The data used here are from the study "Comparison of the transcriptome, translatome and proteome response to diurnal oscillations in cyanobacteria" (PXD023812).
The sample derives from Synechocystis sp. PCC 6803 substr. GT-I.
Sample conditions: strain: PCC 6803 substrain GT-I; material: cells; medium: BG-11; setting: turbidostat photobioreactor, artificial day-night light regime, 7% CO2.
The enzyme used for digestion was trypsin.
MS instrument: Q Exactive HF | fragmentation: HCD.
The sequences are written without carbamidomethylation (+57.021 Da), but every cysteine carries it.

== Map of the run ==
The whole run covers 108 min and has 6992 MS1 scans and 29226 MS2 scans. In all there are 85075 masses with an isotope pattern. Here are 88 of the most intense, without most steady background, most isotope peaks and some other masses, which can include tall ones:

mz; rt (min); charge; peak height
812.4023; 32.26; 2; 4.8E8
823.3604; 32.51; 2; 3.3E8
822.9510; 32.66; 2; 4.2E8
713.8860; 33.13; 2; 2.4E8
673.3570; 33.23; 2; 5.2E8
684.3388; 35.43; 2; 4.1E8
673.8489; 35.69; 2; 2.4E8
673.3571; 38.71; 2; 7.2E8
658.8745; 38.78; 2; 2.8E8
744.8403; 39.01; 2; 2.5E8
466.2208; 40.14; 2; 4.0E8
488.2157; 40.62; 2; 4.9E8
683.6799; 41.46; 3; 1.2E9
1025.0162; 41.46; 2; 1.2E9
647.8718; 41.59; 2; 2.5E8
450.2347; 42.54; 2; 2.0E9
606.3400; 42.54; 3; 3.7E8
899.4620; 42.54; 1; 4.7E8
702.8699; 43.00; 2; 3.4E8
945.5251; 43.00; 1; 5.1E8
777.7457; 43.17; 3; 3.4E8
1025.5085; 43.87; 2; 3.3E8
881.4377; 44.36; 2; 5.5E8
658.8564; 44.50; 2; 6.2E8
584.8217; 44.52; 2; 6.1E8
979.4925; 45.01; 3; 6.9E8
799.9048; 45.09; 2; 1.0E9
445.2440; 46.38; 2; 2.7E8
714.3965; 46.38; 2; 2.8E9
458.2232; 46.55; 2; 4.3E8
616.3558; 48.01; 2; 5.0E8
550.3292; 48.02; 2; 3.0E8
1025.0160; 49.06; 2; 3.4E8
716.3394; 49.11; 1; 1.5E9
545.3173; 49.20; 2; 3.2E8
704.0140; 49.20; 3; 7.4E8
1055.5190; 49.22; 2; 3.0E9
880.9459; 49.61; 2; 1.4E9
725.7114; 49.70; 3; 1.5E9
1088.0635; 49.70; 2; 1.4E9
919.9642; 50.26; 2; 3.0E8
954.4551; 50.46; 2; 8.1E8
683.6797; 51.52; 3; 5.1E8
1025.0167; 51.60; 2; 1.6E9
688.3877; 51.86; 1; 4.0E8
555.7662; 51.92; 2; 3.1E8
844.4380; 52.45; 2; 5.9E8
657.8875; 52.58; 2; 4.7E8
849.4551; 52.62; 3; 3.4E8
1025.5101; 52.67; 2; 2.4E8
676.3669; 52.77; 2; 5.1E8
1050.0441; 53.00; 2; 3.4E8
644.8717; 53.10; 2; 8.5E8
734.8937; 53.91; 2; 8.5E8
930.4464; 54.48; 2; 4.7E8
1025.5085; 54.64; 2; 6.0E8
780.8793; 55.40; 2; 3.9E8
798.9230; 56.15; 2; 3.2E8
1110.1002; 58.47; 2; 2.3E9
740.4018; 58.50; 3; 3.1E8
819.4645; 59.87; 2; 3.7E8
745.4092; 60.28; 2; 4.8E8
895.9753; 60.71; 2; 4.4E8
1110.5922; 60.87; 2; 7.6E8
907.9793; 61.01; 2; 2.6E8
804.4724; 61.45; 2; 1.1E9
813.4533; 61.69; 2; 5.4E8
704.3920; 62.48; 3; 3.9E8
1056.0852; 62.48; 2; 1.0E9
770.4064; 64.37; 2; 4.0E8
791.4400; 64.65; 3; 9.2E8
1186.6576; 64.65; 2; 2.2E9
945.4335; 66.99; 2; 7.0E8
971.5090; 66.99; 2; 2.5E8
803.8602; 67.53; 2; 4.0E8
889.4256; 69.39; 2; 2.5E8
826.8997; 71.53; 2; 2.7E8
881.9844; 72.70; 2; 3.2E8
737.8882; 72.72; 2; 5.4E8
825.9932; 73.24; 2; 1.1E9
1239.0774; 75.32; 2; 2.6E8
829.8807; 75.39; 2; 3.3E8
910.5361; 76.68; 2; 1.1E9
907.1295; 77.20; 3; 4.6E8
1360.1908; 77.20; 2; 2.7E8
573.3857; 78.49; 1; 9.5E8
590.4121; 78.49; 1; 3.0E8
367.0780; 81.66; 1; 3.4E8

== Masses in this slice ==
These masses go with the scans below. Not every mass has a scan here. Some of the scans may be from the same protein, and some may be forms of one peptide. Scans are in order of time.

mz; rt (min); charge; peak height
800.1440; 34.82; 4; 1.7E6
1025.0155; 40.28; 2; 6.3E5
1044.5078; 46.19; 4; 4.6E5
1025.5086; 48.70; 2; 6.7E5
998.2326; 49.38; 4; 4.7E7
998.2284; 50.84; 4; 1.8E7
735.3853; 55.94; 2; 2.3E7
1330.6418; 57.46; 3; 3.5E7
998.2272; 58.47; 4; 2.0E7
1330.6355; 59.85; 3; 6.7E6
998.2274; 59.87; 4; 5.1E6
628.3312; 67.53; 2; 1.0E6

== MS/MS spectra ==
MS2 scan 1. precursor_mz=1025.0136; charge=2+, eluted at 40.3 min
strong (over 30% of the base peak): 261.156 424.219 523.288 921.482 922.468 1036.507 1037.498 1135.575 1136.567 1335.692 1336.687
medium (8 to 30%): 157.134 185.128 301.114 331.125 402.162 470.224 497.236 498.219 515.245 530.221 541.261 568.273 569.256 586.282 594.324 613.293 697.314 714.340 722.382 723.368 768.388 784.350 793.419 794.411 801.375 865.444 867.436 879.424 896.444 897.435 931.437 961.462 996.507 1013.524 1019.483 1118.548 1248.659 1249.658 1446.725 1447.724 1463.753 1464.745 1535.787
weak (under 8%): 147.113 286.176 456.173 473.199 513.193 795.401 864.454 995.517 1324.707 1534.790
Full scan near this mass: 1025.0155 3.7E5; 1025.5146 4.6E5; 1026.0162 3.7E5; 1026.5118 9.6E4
Peak annotations: y1+ +K 147.113, y2+ +N 261.156, y3+ +Y 424.219, y4+ +V 523.288, y5+ +A 594.324, y6+ +Q 722.382, y7+ +A 793.419, y8+ +A 864.454, y9+ +G 921.482, y10+ +N[Deamidated] 1036.507, y11+ +V 1135.575, y12+ +L 1248.659, y13+ +S 1335.692, y14+ +Q 1463.753, y15+ +A 1534.790, b2+ +AL 185.128, b3+ +T 286.176, b5+ +DN 515.245, b6+ +A 586.282, b7+ +Q 714.340, b8+ +S 801.375, b10+ +LV 1013.524, y10-NH3+ 1019.483, y11-NH3+ 1118.548, y14-NH3+ 1446.725, y14-H2O++ 723.368, b5-H2O+ 497.236, b5-NH3+ 498.219, b6-H2O+ 568.273, b6-NH3+ 569.256, b7-NH3+ 697.314, b8-NH3+ 784.350, b9-H2O+ 896.444, b9-NH3+ 897.435, b10-H2O+ 995.517, b10-NH3+ 996.507, a2+ 157.134, DNA internal 301.114, TDN internal 331.125, TDNA internal 402.162, y13+ M+1 1336.687, y14-NH3+ M+1 1447.724, y14+ M+1 1464.745, y15+ M+1 1535.787
Top candidate: ALTDNAQSLVN[Deamidated]GAAQAVYNK
Probability correct: 75%
Lower-ranked matches: ALTDNAQSLVNGAAQ[Deamidated]AVYNK 20%
Source protein: C-phycocyanin alpha subunit (cpcA, Q54715)

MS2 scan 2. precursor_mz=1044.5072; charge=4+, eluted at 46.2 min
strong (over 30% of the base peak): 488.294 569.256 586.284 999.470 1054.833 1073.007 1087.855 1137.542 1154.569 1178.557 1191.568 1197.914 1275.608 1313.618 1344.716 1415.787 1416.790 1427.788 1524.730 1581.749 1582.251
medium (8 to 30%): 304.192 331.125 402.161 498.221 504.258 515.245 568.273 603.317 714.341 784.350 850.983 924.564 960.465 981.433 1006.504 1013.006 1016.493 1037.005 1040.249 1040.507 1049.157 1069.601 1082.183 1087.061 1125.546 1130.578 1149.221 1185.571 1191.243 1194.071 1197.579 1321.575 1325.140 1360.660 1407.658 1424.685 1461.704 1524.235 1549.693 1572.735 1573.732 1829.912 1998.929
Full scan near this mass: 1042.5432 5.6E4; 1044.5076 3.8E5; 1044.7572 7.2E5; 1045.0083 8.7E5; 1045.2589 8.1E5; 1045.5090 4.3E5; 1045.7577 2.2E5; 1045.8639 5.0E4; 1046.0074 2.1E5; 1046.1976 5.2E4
Peak annotations: y4+ 488.294, y5+ +D 603.317, y9+ 1006.504, y11+ +GN[Deamidated] 1178.557, y13+ +TQ 1407.658, y18++ 999.470, y19++ +F 1073.007, y21++ +NK 1194.071, y22++ +Y 1275.608, y23++ +V 1325.140, y24++ +A 1360.660, y25++ +Q 1424.685, y28++ +GAA 1524.235, y28+++ 1016.493, y29++ +N[Deamidated] 1581.749, y29+++ 1054.833, y30+++ +V 1087.855, y31+++ +L 1125.546, y32+++ +S 1154.569, b5+ 515.245, b6+ +A 586.284, b7+ +Q 714.341, b12+ 1185.571, y29-H2O++ 1572.735, b5-NH3+ 498.221, b6-H2O+ 568.273, b6-NH3+ 569.256, b8-NH3+ 784.350, precursor-NH3++++ 1040.249, TDN internal 331.125, TDNA internal 402.161, precursor-NH3++++ M+1 1040.507, y28++ M+1 1524.730, y29++ M+1 1582.251
Top candidate: ALTDNAQSLVN[Deamidated]GAAQAVYNKFPYTTQTQGN[Deamidated]NFAADQRGK
Probability correct: 90%
Lower-ranked matches: ALTDNAQSLVN[Deamidated]GAAQAVYNKFPYTTQTQGNN[Deamidated]FAADQRGK 5%
Source protein: C-phycocyanin alpha subunit (cpcA, Q54715)

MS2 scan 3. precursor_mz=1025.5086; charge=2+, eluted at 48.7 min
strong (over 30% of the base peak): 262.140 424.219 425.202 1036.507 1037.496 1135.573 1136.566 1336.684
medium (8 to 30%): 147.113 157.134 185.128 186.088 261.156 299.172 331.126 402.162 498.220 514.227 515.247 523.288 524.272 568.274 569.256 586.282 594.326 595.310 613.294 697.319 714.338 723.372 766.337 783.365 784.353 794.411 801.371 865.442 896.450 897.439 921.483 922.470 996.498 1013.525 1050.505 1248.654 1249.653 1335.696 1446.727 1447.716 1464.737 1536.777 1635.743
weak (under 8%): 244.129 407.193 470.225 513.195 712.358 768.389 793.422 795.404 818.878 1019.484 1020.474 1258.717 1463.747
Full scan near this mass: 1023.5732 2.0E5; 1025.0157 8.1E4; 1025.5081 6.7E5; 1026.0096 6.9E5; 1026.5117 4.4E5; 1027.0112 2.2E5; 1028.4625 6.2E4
Relative to scan 2, this peptide measures about 2125.00 Da lighter. The peaks in common include scan 2's b5+, b6+ and b7+.
Peak annotations: y1+ +K 147.113, y2+ +N[Deamidated] 262.140, y3+ +Y 425.202, y4+ +V 524.272, y5+ +A 595.310, y6+ +Q 723.372, y7+ +A 794.411, y8+ +A 865.442, y9+ +G 922.470, y10+ +N[Deamidated] 1037.496, y11+ +V 1136.566, y12+ +L 1249.653, y13+ +S 1336.684, y14+ +Q 1464.737, y15++ +A 768.389, b2+ +AL 185.128, b5+ +TDN 515.247, b6+ +A 586.282, b7+ +Q 714.338, b8+ +S 801.371, b10+ +LV 1013.525, y2-H2O+ 244.129, y3-H2O+ 407.193, y10-NH3+ 1020.474, y14-H2O+ 1446.727, y14-NH3+ 1447.716, b5-NH3+ 498.220, b6-H2O+ 568.274, b6-NH3+ 569.256, b7-NH3+ 697.319, b8-H2O+ 783.365, b8-NH3+ 784.353, b9-H2O+ 896.450, b9-NH3+ 897.439, b10-NH3+ 996.498, a2+ 157.134, NA internal 186.088, QAV internal 299.172, TDN internal 331.126, TDNA internal 402.162
Top candidate: ALTDNAQSLVN[Deamidated]GAAQAVYN[Deamidated]K
Probability correct: 70%
Lower-ranked matches: ALTDNAQSLVN[Deamidated]GAAQ[Deamidated]AVYNK 25%
Source protein: C-phycocyanin alpha subunit (cpcA, Q54715)

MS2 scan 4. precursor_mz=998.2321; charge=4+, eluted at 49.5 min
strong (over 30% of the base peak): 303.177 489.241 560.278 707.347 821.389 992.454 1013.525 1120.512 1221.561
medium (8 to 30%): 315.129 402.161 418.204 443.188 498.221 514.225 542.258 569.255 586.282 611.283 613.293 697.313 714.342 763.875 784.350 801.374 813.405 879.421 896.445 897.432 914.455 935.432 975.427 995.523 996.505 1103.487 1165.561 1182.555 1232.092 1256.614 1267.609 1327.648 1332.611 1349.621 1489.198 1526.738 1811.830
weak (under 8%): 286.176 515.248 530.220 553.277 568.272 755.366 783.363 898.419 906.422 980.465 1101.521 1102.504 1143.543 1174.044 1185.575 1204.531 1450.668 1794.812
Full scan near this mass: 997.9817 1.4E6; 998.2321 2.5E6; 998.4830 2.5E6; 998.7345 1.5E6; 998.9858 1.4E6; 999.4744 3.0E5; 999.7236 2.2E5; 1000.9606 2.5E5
Peak annotations: y2+ +QR 303.177, y3+ +D 418.204, y4+ +A 489.241, y5+ +A 560.278, y6+ +F 707.347, y7+ +N 821.389, y8+ +N 935.432, y9+ +G 992.454, y10+ +Q 1120.512, y11+ +T 1221.561, y11++ 611.283, y12+ +Q 1349.621, y13+ +T 1450.668, y16+ +PYT 1811.830, y16++ 906.422, y20++ 1182.555, y21++ +V 1232.092, y22++ +A 1267.609, b3+ +ALT 286.176, b5+ +DN 515.248, b6+ +A 586.282, b7+ +Q 714.342, b8+ +S 801.374, b9+ +L 914.455, b10+ +V 1013.525, b12+ +N[Deamidated]G 1185.575, b13+ +A 1256.614, b14+ +A 1327.648, b16+ +QA 1526.738, y9-NH3+ 975.427, y10-H2O+ 1102.504, y10-NH3+ 1103.487, y11-NH3+ 1204.531, y16-NH3+ 1794.812, y20-NH3++ 1174.044, b5-NH3+ 498.221, b6-H2O+ 568.272, b6-NH3+ 569.255, b7-NH3+ 697.313, b8-H2O+ 783.363, b8-NH3+ 784.350, b9-H2O+ 896.445, b9-NH3+ 897.432, b10-H2O+ 995.523, b10-NH3+ 996.505, ADQ internal 315.129, TDNA internal 402.161, YNKF internal 553.277
Top candidate: ALTDNAQSLVN[Deamidated]GAAQAVYNKFPYTTQTQGNNFAADQR picked at isotope +1
Probability correct: 90%
Source protein: C-phycocyanin alpha subunit (cpcA, Q54715)

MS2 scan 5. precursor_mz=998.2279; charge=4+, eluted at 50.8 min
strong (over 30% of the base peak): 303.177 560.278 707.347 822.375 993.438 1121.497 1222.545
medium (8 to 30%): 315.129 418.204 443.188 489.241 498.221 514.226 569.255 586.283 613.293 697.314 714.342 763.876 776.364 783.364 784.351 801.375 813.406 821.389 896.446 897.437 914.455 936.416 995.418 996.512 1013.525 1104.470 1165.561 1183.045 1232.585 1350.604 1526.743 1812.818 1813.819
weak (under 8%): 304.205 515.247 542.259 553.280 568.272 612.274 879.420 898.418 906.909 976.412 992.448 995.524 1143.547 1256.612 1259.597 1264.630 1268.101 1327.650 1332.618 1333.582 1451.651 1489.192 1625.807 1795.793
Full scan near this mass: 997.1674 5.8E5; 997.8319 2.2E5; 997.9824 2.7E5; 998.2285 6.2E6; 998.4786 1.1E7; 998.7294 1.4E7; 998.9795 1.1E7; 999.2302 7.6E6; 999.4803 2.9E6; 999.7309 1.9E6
Against scan 2, the neutral mass is about 185.12 Da lighter. The peaks in common include that scan's b5+, b6+ and b7+. Moved by the same mass, divided by the ion's charge: scan 2's y4+ to 303.177 (y2+ here), y5+ to 418.204 (y3+ here), y11+ to 993.438 (y9+ here), y13+ to 1222.545 (y11+ here), y18++ to 906.909 (y16++ here).
Peak annotations: y2+ +QR 303.177, y3+ +D 418.204, y4+ +A 489.241, y5+ +A 560.278, y6+ +F 707.347, y7+ +N[Deamidated] 822.375, y8+ +N 936.416, y9+ +G 993.438, y10+ +Q 1121.497, y11+ +T 1222.545, y12+ +Q 1350.604, y13+ +T 1451.651, y16+ +PYT 1812.818, y16++ 906.909, y20++ 1183.045, y21++ +V 1232.585, y22++ +A 1268.101, y27++ 1489.192, b5+ 515.247, b6+ +A 586.283, b7+ +Q 714.342, b8+ +S 801.375, b9+ +L 914.455, b10+ +V 1013.525, b13+ +N[Deamidated]GA 1256.612, b14+ +A 1327.650, b16+ +QA 1526.743, b17+ +V 1625.807, y9-NH3+ 976.412, y10-NH3+ 1104.470, y12-NH3+ 1333.582, y16-NH3+ 1795.793, b5-NH3+ 498.221, b6-H2O+ 568.272, b6-NH3+ 569.255, b7-NH3+ 697.314, b8-H2O+ 783.364, b8-NH3+ 784.351, b9-H2O+ 896.446, b9-NH3+ 897.437, b10-H2O+ 995.524, ADQ internal 315.129, YNKF internal 553.280, y16+ M+1 1813.819
Top candidate: ALTDNAQSLVN[Deamidated]GAAQAVYNKFPYTTQTQGNN[Deamidated]FAADQR
Probability correct: 75%
Lower-ranked matches: ALTDNAQSLVN[Deamidated]GAAQAVYNKFPYTTQTQGN[Deamidated]NFAADQR 15%
Source protein: C-phycocyanin alpha subunit (cpcA, Q54715)

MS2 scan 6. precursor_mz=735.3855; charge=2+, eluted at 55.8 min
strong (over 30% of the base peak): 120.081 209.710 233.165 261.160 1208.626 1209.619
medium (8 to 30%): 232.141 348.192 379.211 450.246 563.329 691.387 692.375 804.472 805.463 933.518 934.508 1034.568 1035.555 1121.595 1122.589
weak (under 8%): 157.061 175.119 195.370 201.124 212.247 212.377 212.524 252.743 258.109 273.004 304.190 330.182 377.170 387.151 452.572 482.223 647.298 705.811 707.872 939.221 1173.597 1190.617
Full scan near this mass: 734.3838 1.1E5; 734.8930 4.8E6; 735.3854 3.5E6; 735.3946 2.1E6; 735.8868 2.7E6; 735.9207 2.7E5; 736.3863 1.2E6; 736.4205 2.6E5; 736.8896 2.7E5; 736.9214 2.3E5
Peak annotations: y1+ +R 175.119, y2+ +G 232.141, y3+ +F 379.211, y4+ +A 450.246, y5+ +I 563.329, y6+ +Q[Deamidated] 692.375, y7+ +L 805.463, y8+ +E 934.508, y9+ +T 1035.555, y10+ +S 1122.589, y11+ +S 1209.619, b2+ +FL 261.160, b3+ +S 348.192, b3-H2O+ 330.182, b6-H2O+ 647.298, a2+ 233.165, LS internal 201.124, immonium F 120.081
Top candidate: FLSSTELQ[Deamidated]IAFGR
Probability correct: 90%
Lower-ranked matches: FLSSTELQIAFGR picked at isotope +1 10%
Source protein: C-phycocyanin alpha subunit (cpcA, Q54715)

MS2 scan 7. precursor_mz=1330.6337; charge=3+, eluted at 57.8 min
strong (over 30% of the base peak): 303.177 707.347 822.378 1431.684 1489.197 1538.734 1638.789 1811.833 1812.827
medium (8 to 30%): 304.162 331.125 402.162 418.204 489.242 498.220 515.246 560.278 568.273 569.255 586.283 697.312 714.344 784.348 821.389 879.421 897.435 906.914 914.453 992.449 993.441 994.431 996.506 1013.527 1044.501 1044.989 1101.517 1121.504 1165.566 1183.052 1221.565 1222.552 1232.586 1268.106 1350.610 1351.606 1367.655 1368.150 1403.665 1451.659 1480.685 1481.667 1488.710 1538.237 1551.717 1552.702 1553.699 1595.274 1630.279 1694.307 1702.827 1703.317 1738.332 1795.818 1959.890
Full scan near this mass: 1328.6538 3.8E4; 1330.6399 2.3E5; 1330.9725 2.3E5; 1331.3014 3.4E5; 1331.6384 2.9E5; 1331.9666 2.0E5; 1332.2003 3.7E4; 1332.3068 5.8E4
Against scan 2, this peptide measures about 185.12 Da lighter. Shared peaks include that scan's b5+, b6+ and b7+. Moved by the same mass, divided by the ion's charge: that scan's y4+ to 303.177 (y2+ here), y5+ to 418.204 (y3+ here), y11+ to 993.441 (y9+ here), y13+ to 1222.552 (y11+ here), y18++ to 906.914 (y16++ here).
Peak annotations: y2+ +QR 303.177, y3+ +D 418.204, y4+ +A 489.242, y5+ +A 560.278, y6+ +F 707.347, y7+ +N[Deamidated] 822.378, y9+ +GN 993.441, y10+ +Q 1121.504, y11+ +T 1222.552, y12+ +Q 1350.610, y13+ +T 1451.659, y14+ +T 1552.702, y16+ +PY 1812.827, y16++ 906.914, y17+ +F 1959.890, y18++ +K 1044.501, y19++ +N 1101.517, y20++ +Y 1183.052, y21++ +V 1232.586, y22++ +A 1268.106, y24++ +AQ 1367.655, y26++ +GA 1431.684, y27++ +N[Deamidated] 1489.197, y28++ +V 1538.734, y29++ +L 1595.274, y30++ +S 1638.789, y31++ +Q 1702.827, y32++ +A 1738.332, b5+ 515.246, b6+ +A 586.283, b7+ +Q 714.344, b9+ +SL 914.453, b10+ +V 1013.527, y16-NH3+ 1795.818, y27-NH3++ 1480.685, y30-NH3++ 1630.279, y31-NH3++ 1694.307, b5-NH3+ 498.220, b6-H2O+ 568.273, b6-NH3+ 569.255, b7-NH3+ 697.312, b8-NH3+ 784.348, b9-NH3+ 897.435, b10-NH3+ 996.506, TDN internal 331.125, TDNA internal 402.162, y12+ M+1 1351.606, y24++ M+1 1368.150, y14+ M+1 1553.699, y31++ M+1 1703.317
Top candidate: ALTDNAQSLVN[Deamidated]GAAQAVYNKFPYTTQTQGNN[Deamidated]FAADQR
Probability correct: 55%
Lower-ranked matches: ALTDNAQSLVN[Deamidated]GAAQAVYNKFPYTTQTQGN[Deamidated]NFAADQR 35%
Source protein: C-phycocyanin alpha subunit (cpcA, Q54715)

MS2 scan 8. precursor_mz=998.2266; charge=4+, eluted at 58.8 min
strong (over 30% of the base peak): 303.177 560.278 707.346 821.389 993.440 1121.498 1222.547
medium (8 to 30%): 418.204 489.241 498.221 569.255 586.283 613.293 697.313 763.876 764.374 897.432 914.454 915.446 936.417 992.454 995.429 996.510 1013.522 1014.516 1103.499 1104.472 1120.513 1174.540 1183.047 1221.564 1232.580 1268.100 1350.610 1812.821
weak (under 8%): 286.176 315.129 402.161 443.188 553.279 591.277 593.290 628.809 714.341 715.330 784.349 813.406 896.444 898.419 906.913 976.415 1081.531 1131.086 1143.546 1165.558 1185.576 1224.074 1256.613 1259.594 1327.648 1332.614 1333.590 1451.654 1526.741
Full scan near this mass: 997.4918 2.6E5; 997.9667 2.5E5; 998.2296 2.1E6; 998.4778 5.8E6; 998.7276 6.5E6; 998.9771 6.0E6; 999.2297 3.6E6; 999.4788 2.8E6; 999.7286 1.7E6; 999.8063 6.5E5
Relative to scan 2, this peptide measures about 185.12 Da lighter. Shared peaks include scan 2's b6+, b7+ and b12+. Moved by the same mass: that scan's y4+ to 303.177 (y2+ here), y5+ to 418.204 (y3+ here), y9+ to 821.389 (y7+ here), y11+ to 993.440 (y9+ here), y13+ to 1222.547 (y11+ here).
Peak annotations: y2+ +QR 303.177, y3+ +D 418.204, y4+ +A 489.241, y5+ +A 560.278, y6+ +F 707.346, y7+ +N 821.389, y8+ +N[Deamidated] 936.417, y9+ +G 993.440, y10+ +Q 1121.498, y11+ +T 1222.547, y12+ +Q 1350.610, y13+ +T 1451.654, y16+ +PYT 1812.821, y16++ 906.913, y20++ 1183.047, y21++ +V 1232.580, y22++ +A 1268.100, b3+ +ALT 286.176, b6+ +DNA 586.283, b7+ +Q 714.341, b9+ +SL 914.454, b10+ +V 1013.522, b12+ +N[Deamidated]G 1185.576, b13+ +A 1256.613, b14+ +A 1327.648, b16+ +QA 1526.741, y9-NH3+ 976.415, y10-NH3+ 1104.472, y20-NH3++ 1174.540, y21-NH3++ 1224.074, y22-NH3++ 1259.594, b5-NH3+ 498.221, b6-NH3+ 569.255, b7-NH3+ 697.313, b8-NH3+ 784.349, b9-H2O+ 896.444, b9-NH3+ 897.432, ADQ internal 315.129, TDNA internal 402.161, YNKF internal 553.279, PYTTQ internal 591.277
Top candidate: ALTDNAQSLVN[Deamidated]GAAQAVYNKFPYTTQTQGN[Deamidated]NFAADQR
Probability correct: 70%
Lower-ranked matches: ALTDNAQ[Deamidated]SLVNGAAQAVYNKFPYTTQTQGN[Deamidated]NFAADQR 10%; something else 20%
Source protein: C-phycocyanin alpha subunit (cpcA, Q54715), if the peptide is right

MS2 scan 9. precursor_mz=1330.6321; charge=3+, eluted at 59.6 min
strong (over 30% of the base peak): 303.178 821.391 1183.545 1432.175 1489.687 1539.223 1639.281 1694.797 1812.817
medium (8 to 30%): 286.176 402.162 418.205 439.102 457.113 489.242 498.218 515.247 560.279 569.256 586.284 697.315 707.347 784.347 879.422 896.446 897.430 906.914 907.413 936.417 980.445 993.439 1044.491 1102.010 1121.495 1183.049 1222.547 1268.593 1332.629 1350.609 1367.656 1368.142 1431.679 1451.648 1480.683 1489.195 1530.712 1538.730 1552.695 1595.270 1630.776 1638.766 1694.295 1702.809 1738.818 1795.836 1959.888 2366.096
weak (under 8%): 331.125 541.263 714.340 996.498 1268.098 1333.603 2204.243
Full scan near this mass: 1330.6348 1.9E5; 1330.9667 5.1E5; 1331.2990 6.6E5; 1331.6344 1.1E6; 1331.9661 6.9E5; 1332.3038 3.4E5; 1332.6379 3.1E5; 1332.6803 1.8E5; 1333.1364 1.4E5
Relative to scan 2, the neutral mass is about 185.13 Da lighter. The peaks in common include scan 2's b5+, b6+ and b7+. Moved by the same mass, divided by the ion's charge: that scan's y4+ to 303.178 (y2+ here), y9+ to 821.391 (y7+ here), y11+ to 993.439 (y9+ here), y13+ to 1222.547 (y11+ here), y18++ to 906.914 (y16++ here).
Peak annotations: y2+ +QR 303.178, y3+ +D 418.205, y4+ +A 489.242, y5+ +A 560.279, y6+ +F 707.347, y7+ +N 821.391, y8+ +N[Deamidated] 936.417, y9+ +G 993.439, y10+ +Q 1121.495, y11+ +T 1222.547, y12+ +Q 1350.609, y13+ +T 1451.648, y14+ +T 1552.695, y16+ +PY 1812.817, y16++ 906.914, y17+ +F 1959.888, y17++ 980.445, y18++ +K 1044.491, y19++ +N[Deamidated] 1102.010, y20+ +Y 2366.096, y20++ 1183.545, y22++ +AV 1268.593, y23++ +Q 1332.629, y24++ +A 1368.142, y26++ +GA 1432.175, y27++ +N 1489.195, y28++ +V 1538.730, y29++ +L 1595.270, y30++ +S 1638.766, y31++ +Q 1702.809, b3+ +ALT 286.176, b5+ +DN 515.247, b6+ +A 586.284, b7+ +Q 714.340, y27-NH3++ 1480.683, y31-NH3++ 1694.295, b5-NH3+ 498.218, b6-NH3+ 569.256, b7-NH3+ 697.315, b8-NH3+ 784.347, b9-H2O+ 896.446, b9-NH3+ 897.430, b10-NH3+ 996.498, TDN internal 331.125, TDNA internal 402.162, y16++ M+1 907.413, y27++ M+1 1489.687, y28++ M+1 1539.223, y30++ M+1 1639.281, y31-NH3++ M+1 1694.797
Top candidate: ALTDNAQSLVNGAAQAVYN[Deamidated]KFPYTTQTQGN[Deamidated]NFAADQR
Probability correct: 90%
Source protein: C-phycocyanin alpha subunit (cpcA, Q54715)

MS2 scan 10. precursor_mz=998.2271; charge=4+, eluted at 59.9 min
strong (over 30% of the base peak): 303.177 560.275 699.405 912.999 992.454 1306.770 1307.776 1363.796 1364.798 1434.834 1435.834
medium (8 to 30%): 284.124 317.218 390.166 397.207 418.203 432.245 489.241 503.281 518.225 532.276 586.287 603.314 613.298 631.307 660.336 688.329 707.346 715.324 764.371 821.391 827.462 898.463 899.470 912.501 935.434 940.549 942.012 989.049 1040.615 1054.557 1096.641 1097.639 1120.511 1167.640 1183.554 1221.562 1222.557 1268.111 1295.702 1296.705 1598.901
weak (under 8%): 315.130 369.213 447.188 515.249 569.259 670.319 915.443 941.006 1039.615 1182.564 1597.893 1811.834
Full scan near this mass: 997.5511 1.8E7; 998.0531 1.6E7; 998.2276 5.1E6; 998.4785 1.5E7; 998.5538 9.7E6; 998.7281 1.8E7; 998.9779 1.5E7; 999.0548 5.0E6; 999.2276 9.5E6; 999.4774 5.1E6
Same neutral mass as scan 9, in a different charge state and at about the same time. A modification may sit on another residue here, which would move the fragments between the two sites. Shared peaks include scan 9's b5+, b6+, y2+, y3+, y4+, y5+, y6+ and y7+.
Peak annotations: y2+ +QR 303.177, y3+ +D 418.203, y4+ +A 489.241, y5+ +A 560.275, y6+ +F 707.346, y7+ +N 821.391, y8+ +N 935.434, y9+ +G 992.454, y10+ +Q 1120.511, y11+ +T 1221.562, y16+ 1811.834, y20++ 1182.564, b5+ 515.249, b6+ +A 586.287, b7+ +Q[Deamidated] 715.324, b9+ +SL 915.443, b6-NH3+ 569.259, NAQ[Deamidated] internal 315.130, y11+ M+1 1222.557
Top candidate: ALTDNAQ[Deamidated]SLVN[Deamidated]GAAQAVYNKFPYTTQTQGNNFAADQR
Probability correct: 70%
Lower-ranked matches: ALTDN[Deamidated]AQSLVN[Deamidated]GAAQAVYNKFPYTTQTQGNNFAADQR 10%; something else 20%
Source protein: C-phycocyanin alpha subunit (cpcA, Q54715), if the peptide is right

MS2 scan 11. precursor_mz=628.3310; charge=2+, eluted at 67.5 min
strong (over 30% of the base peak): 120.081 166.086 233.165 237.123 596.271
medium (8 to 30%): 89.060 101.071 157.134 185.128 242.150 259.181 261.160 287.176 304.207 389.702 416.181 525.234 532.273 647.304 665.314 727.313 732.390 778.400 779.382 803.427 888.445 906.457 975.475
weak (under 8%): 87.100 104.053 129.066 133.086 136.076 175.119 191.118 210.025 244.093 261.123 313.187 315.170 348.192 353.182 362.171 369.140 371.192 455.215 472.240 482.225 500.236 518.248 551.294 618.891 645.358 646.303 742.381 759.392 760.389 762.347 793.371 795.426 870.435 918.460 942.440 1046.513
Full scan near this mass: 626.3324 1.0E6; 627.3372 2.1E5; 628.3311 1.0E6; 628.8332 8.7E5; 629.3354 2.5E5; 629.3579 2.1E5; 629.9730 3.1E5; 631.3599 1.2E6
Peak annotations: y1+ +F 166.086, y2+ +A 237.123, b2+ +FL 261.160, b3+ +S 348.192, b6+ +STE 665.314, b7+ +L 778.400, b8+ +Q 906.457, y7-H2O+ 803.427, b6-H2O+ 647.304, b7-H2O+ 760.389, b8-H2O+ 888.445, a2+ 233.165, IA-CO internal 157.134, IA internal 185.128, LQ internal 242.150, QIA internal 313.187, ELQ-H2O internal 353.182, ELQ internal 371.192, TELQ internal 472.240, immonium Q 101.071, immonium F 120.081
Top candidate: FLSSTELQIAF
Probability correct: 99%
Source protein: C-phycocyanin alpha subunit (cpcA, Q54715)

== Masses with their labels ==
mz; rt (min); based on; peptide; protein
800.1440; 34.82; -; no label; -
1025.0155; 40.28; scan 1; ALTDNAQSLVN[Deamidated]GAAQAVYNK (site uncertain); cpcA
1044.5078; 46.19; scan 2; ALTDNAQSLVN[Deamidated]GAAQAVYNKFPYTTQTQGN[Deamidated]NFAADQRGK (site uncertain); cpcA
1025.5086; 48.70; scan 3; ALTDNAQSLVN[Deamidated]GAAQAVYN[Deamidated]K (site uncertain); cpcA
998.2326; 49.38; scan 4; ALTDNAQSLVN[Deamidated]GAAQAVYNKFPYTTQTQGNNFAADQR picked at isotope +1; cpcA
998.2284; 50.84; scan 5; ALTDNAQSLVN[Deamidated]GAAQAVYNKFPYTTQTQGNN[Deamidated]FAADQR (site uncertain); cpcA
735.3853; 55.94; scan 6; FLSSTELQ[Deamidated]IAFGR; cpcA
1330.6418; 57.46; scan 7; ALTDNAQSLVN[Deamidated]GAAQAVYNKFPYTTQTQGNN[Deamidated]FAADQR (site uncertain); cpcA
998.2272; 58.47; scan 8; ALTDNAQSLVN[Deamidated]GAAQAVYNKFPYTTQTQGN[Deamidated]NFAADQR (uncertain); cpcA, if the peptide is right
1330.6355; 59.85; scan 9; ALTDNAQSLVNGAAQAVYN[Deamidated]KFPYTTQTQGN[Deamidated]NFAADQR; cpcA
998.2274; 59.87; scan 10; ALTDNAQ[Deamidated]SLVN[Deamidated]GAAQAVYNKFPYTTQTQGNNFAADQR (uncertain); cpcA, if the peptide is right
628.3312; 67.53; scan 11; FLSSTELQIAF; cpcA

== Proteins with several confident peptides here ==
- Scans 1, 2, 3, 4, 5, 6, 7, 9 and 11: 5 peptides of C-phycocyanin alpha subunit (cpcA, Q54715). These scans cover residues 18-30 and 43-81 of its 162 residues. Scans 8 and 10 may belong here too.